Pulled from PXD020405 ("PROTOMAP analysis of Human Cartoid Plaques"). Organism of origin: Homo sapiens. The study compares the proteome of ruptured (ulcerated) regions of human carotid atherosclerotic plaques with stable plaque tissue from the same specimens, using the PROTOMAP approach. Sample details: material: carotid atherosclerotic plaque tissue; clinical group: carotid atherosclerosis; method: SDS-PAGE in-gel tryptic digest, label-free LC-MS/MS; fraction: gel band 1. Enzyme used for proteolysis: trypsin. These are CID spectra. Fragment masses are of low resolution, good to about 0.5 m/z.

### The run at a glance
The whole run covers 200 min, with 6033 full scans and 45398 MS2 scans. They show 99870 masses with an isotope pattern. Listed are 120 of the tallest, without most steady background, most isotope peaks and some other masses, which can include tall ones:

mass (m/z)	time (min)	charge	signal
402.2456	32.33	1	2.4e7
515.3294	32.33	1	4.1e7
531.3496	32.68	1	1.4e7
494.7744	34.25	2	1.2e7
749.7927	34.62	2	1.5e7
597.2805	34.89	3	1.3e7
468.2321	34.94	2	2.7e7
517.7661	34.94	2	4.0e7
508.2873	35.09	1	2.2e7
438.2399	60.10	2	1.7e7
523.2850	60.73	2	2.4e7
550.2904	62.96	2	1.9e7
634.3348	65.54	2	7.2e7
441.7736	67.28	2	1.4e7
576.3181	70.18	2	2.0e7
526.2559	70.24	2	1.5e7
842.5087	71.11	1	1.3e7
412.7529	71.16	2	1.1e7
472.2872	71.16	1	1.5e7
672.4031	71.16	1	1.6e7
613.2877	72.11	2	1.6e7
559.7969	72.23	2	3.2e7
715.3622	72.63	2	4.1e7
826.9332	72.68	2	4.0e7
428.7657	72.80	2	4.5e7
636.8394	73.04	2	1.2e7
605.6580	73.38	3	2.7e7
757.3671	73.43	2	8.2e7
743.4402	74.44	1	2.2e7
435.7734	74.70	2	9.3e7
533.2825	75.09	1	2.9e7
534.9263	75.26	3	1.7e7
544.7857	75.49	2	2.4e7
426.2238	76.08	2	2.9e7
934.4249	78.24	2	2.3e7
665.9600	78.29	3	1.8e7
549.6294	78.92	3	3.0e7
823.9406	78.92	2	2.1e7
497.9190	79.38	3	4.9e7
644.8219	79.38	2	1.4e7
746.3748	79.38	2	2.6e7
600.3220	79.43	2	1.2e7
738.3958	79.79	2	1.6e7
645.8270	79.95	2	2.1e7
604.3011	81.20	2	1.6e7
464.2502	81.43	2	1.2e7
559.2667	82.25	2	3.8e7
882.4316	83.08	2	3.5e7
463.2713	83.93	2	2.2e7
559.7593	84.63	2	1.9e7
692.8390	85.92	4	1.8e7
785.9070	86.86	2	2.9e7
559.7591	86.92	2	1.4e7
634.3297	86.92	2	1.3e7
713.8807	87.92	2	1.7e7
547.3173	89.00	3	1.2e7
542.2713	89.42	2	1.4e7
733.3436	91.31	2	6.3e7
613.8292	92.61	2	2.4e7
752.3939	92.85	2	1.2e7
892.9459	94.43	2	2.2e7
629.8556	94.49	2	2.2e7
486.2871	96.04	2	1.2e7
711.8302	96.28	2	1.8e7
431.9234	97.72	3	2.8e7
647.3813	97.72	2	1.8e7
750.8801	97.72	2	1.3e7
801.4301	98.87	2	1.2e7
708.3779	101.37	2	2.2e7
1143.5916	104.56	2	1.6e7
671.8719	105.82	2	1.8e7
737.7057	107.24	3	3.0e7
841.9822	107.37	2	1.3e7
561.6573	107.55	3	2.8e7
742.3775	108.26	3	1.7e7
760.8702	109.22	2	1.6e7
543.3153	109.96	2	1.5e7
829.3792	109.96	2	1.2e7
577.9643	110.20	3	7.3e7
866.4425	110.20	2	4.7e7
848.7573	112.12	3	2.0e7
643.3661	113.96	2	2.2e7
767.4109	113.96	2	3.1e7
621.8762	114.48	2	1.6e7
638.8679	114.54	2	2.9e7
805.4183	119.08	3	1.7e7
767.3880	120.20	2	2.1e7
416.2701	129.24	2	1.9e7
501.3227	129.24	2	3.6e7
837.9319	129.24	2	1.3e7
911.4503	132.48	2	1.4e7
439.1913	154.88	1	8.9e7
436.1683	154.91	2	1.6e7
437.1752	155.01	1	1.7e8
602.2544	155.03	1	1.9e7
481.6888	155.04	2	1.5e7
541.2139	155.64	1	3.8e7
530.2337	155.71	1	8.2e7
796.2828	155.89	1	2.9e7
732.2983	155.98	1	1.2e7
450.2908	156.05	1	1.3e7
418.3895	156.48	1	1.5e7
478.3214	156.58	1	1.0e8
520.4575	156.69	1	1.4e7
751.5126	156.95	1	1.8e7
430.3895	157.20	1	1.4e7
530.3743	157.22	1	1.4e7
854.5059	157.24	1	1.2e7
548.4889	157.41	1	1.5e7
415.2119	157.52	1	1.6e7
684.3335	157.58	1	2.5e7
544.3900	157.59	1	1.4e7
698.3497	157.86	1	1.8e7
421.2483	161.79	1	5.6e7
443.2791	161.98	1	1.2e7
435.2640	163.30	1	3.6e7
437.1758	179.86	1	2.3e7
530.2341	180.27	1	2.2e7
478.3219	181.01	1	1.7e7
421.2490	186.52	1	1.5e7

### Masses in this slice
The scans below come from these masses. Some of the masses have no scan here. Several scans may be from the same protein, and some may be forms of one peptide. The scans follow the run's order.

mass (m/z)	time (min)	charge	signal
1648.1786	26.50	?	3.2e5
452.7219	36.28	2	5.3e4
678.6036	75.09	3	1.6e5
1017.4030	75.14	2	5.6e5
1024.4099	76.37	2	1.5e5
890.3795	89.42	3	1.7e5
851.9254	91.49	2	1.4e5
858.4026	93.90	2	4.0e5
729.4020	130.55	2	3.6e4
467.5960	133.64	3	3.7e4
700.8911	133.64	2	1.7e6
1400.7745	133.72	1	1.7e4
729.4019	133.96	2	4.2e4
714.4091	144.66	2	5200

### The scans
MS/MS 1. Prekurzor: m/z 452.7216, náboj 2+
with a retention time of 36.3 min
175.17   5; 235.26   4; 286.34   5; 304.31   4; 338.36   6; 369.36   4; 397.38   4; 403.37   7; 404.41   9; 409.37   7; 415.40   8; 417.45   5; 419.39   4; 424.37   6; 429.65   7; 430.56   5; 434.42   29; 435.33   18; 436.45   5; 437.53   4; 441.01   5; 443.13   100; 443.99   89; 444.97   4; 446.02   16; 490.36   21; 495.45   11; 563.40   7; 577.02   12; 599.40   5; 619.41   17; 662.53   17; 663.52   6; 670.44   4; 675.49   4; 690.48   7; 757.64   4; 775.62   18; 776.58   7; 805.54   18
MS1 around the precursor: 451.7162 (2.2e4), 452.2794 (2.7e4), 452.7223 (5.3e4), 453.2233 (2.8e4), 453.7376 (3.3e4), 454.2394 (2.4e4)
Ions assigned:
mz,ion
175.17,y1
304.31,y2
397.38,b4-H2O
403.37,y3
415.40,b4
490.36,y4
619.41,y5
690.48,y6
805.54,y7
Sequences that fit:
1. VN(+0.98)AESVER (99%)

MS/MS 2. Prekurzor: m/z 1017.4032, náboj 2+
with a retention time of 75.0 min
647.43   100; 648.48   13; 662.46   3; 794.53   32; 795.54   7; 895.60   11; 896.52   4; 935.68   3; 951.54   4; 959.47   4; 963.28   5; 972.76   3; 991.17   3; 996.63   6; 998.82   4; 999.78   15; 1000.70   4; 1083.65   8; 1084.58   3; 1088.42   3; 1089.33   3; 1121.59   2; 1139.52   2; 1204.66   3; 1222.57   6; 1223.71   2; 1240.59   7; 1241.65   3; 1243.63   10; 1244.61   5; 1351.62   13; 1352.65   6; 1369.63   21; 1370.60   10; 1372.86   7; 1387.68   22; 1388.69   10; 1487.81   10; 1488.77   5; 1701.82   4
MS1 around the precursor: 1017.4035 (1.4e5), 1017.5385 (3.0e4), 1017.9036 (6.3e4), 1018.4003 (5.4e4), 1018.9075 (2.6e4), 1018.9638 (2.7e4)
Ions assigned:
mz,ion
647.43,y5
648.48,y5 13C
662.46,b6
794.53,y6
795.54,y6 13C
895.60,y7
896.52,y7 13C
951.54,b8
996.63,y8
1083.65,y9
1084.58,y9 13C
1121.59,b10-H2O
1139.52,b10
1222.57,b11-H2O
1223.71,b11-H2O 13C
1240.59,b11
1241.65,b11 13C
1243.63,y10
1244.61,y10 13C
1369.63,b12-H2O
1370.60,b12-H2O 13C
1372.86,y11
1387.68,b12
1388.69,b12 13C
1487.81,y12
1488.77,y12 13C
1701.82,y14
Sequences that fit:
1. TC(+57.02)ADVDEC(+57.02)STTFPC(+57.02)SQR (99%)

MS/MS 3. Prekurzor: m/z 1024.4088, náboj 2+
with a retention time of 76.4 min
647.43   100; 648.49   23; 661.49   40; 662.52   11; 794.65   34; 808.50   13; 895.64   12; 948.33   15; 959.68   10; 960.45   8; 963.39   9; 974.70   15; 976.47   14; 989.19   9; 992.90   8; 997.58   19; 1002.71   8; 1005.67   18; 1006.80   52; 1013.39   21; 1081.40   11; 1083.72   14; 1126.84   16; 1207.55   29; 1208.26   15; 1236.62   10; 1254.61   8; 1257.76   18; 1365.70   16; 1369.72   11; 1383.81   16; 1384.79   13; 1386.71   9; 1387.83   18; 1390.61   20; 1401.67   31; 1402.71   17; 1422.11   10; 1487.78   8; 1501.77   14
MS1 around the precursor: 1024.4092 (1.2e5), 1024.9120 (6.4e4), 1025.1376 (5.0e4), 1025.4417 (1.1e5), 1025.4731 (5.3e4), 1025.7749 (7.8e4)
Ions assigned:
mz,ion
647.43,y5
648.49,y5 13C
794.65,y6
895.64,y7
1083.72,y9
1236.62,b11-H2O
1254.61,b11
1257.76,y10
1369.72,y11-NH3
1386.71,y11
1401.67,b12
1402.71,b12 13C
1501.77,y12
Sequences that fit:
1. TC(+57.02)ADVDEC(+71.04)STTFPC(+57.02)SQR (40%)

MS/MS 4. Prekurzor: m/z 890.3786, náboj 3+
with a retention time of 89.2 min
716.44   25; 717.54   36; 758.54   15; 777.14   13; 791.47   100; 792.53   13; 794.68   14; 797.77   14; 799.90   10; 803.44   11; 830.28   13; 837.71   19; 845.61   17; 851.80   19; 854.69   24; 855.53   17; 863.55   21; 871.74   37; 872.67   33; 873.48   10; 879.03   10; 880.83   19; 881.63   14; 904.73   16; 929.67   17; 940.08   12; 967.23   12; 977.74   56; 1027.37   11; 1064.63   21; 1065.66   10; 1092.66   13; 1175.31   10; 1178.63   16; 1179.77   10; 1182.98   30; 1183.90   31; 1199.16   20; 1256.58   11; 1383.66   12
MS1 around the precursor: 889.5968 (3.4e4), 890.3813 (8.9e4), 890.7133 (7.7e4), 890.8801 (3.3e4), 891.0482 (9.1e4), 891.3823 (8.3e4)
Ions assigned:
mz,ion
716.44,b7
777.14,y13++
791.47,y7
792.53,y7 13C
803.44,b15++
830.28,b8
904.73,y8
940.08,b17++
977.74,y17++
1027.37,y18++
1064.63,y9
1065.66,y9 13C
1199.16,y21++
Sequences that fit:
1. GTNPC(+57.02)SVNN(+0.98)GDC(+57.02)SQLC(+57.02)LPTSETTR (70%)
2. GTNPC(+57.02)SVNNGDC(+57.02)SQ(+0.98)LC(+57.02)LPTSETTR (10%)

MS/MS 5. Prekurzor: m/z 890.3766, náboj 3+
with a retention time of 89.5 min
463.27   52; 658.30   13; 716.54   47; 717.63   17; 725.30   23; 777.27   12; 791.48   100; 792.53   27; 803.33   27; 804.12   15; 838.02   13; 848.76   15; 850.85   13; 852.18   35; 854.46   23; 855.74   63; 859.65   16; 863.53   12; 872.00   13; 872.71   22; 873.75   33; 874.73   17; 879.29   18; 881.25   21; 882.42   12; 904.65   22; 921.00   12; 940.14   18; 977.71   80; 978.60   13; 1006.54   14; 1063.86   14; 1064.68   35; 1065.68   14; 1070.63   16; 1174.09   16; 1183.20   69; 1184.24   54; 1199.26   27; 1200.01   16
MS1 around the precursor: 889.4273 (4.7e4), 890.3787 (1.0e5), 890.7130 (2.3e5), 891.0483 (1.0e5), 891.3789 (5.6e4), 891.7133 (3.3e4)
Ions assigned:
mz,ion
716.54,b7
717.63,b7 13C
777.27,y13++
791.48,y7
792.53,y7 13C
803.33,b15++
904.65,y8
940.14,b17++
977.71,y17++
1064.68,y9
1065.68,y9 13C
1070.63,y19++
1199.26,y21++
Sequences that fit:
1. GTNPC(+57.02)SVNN(+0.98)GDC(+57.02)SQLC(+57.02)LPTSETTR (55%)
2. GTNPC(+57.02)SVNNGDC(+57.02)SQ(+0.98)LC(+57.02)LPTSETTR (20%)
3. GTNPC(+57.02)SVN(+0.98)NGDC(+57.02)SQLC(+57.02)LPTSETTR (10%)

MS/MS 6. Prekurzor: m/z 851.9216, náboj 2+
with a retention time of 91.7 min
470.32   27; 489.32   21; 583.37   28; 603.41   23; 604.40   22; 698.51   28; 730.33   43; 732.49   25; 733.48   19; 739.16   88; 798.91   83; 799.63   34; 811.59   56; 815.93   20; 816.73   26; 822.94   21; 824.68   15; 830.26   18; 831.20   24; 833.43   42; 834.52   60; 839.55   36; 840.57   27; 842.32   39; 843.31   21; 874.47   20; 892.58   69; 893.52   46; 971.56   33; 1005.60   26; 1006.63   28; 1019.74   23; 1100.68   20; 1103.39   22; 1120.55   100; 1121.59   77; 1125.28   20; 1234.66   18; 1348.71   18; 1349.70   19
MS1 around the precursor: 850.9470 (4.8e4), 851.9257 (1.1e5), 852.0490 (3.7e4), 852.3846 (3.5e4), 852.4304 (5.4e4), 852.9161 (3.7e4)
Ions assigned:
mz,ion
470.32,b4
489.32,y4
583.37,b5
603.41,y5
698.51,b6
732.49,y6
739.16,y12++
811.59,b7
874.47,y7-H2O
892.58,y7
893.52,y7 13C
971.56,b8
1005.60,y8
1100.68,b9
1120.55,y9
1121.59,y9 13C
1348.71,y11
Sequences that fit:
1. IIQDIDLC(+57.02)ENSVQR (99%)

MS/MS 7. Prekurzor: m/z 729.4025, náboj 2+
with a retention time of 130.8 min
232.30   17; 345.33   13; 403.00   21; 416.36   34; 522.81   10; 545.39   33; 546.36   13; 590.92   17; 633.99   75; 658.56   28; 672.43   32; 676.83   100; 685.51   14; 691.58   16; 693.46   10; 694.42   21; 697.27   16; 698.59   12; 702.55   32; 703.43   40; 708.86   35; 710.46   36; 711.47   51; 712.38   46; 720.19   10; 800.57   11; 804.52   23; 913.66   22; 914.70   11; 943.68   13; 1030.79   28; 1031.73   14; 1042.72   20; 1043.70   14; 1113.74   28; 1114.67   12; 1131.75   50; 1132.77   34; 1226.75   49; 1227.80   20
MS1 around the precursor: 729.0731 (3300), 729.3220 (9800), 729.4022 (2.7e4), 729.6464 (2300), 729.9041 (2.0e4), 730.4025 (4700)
Ions assigned:
mz,ion
232.30,y2
345.33,y3
416.36,y4
545.39,y5
546.36,y5 13C
658.56,y6
800.57,b8
913.66,b9
914.70,b9 13C
943.68,y8
1030.79,y9
1031.73,y9 13C
1042.72,b10
1043.70,b10 13C
1113.74,b11
1131.75,y10
1132.77,y10 13C
1226.75,b12
Sequences that fit:
1. AAAITSD(+57.02)ILEALGR (75%)

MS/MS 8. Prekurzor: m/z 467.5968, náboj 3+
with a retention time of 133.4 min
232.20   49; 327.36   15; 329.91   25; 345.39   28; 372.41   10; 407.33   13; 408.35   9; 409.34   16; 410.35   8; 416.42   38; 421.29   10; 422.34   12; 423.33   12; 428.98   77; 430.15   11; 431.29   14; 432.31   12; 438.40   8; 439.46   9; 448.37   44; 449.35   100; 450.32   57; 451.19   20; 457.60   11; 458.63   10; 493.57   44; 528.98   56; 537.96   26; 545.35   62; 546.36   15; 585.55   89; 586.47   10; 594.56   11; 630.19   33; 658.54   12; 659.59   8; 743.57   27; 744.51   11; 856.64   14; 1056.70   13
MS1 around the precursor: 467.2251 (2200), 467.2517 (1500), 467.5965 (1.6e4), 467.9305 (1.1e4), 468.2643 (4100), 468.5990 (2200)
Ions assigned:
mz,ion
232.20,y2
327.36,b4
329.91,y6++
345.39,y3
372.41,b8++
416.42,y4
428.98,b9++
493.57,b10++
528.98,b11++
537.96,y10++
545.35,y5
546.36,y5 13C
585.55,b12++
594.56,y11++
630.19,y12++
658.54,y6
743.57,b8
744.51,b8 13C
856.64,b9
1056.70,b11
Sequences that fit:
1. AAAITSDILEALGR (99%)

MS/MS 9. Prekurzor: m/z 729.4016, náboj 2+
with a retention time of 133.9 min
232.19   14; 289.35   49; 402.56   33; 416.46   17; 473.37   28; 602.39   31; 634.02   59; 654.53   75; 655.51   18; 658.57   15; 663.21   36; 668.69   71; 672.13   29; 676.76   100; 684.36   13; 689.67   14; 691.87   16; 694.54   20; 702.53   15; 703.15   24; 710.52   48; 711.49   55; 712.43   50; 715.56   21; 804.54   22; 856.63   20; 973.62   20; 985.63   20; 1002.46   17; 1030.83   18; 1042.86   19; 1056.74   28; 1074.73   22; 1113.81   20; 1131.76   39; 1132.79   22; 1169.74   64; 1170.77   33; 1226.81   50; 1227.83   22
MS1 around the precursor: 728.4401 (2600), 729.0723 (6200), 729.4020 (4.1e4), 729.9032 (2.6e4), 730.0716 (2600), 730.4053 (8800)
Ions assigned: none
Sequences that fit: unidentified

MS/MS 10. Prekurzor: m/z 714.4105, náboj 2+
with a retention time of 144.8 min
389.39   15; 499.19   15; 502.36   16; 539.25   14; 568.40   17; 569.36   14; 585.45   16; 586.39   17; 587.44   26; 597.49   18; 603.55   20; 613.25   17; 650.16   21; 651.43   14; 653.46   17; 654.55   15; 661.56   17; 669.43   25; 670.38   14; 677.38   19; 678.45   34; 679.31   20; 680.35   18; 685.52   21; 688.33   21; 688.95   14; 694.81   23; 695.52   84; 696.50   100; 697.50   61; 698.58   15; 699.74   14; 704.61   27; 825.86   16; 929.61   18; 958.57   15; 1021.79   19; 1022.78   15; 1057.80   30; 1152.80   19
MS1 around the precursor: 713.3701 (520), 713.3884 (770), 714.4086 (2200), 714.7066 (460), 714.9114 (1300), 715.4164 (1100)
Ions assigned:
mz,ion
389.39,y3
499.19,b6
502.36,y4
585.45,y5-H2O or a7
586.39,y5-NH3
603.55,y5
613.25,b7
695.52,b8-NH3
929.61,y8
1021.79,b11-H2O
1022.78,b11-H2O 13C
1057.80,y10
1152.80,b12
Sequences that fit:
1. (+27.99)-AALSGANVLTLIEK (85%)

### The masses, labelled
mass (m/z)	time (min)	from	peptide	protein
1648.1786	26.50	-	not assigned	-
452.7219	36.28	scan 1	VN(+0.98)AESVER	TNFRSF11B
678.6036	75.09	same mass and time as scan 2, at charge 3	TC(+57.02)ADVDEC(+57.02)STTFPC(+57.02)SQR	LRP1
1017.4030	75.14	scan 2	TC(+57.02)ADVDEC(+57.02)STTFPC(+57.02)SQR	LRP1
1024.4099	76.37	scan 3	TC(+57.02)ADVDEC(+71.04)STTFPC(+57.02)SQR (only a guess)	LRP1, if the peptide is right
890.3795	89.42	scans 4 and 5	GTNPC(+57.02)SVNN(+0.98)GDC(+57.02)SQLC(+57.02)LPTSETTR (site uncertain)	LRP1
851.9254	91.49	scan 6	IIQDIDLC(+57.02)ENSVQR	TNFRSF11B
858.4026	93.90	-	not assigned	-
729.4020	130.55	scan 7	AAAITSD(+57.02)ILEALGR (uncertain)	POSTN, if the peptide is right
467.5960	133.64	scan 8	AAAITSDILEALGR	POSTN
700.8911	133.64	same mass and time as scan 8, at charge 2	AAAITSDILEALGR	POSTN
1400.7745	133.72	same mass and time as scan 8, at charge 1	AAAITSDILEALGR	POSTN
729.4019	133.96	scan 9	not assigned	-
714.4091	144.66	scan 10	(+27.99)-AALSGANVLTLIEK	LRP1

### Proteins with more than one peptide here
- Scans 1 and 6: 2 peptides of Tumor necrosis factor receptor superfamily member 11B (TNFRSF11B, O00300). These scans cover residues 232-239 and 270-283 of its 401 residues.
- Scans 2, 4 and 10: 3 peptides of Prolow-density lipoprotein receptor-related protein 1 (LRP1, Q07954). These scans cover residues 1846-1869, 2361-2374 and 2979-2995 of its 4544 residues. Scans 3 and 5 may belong here too.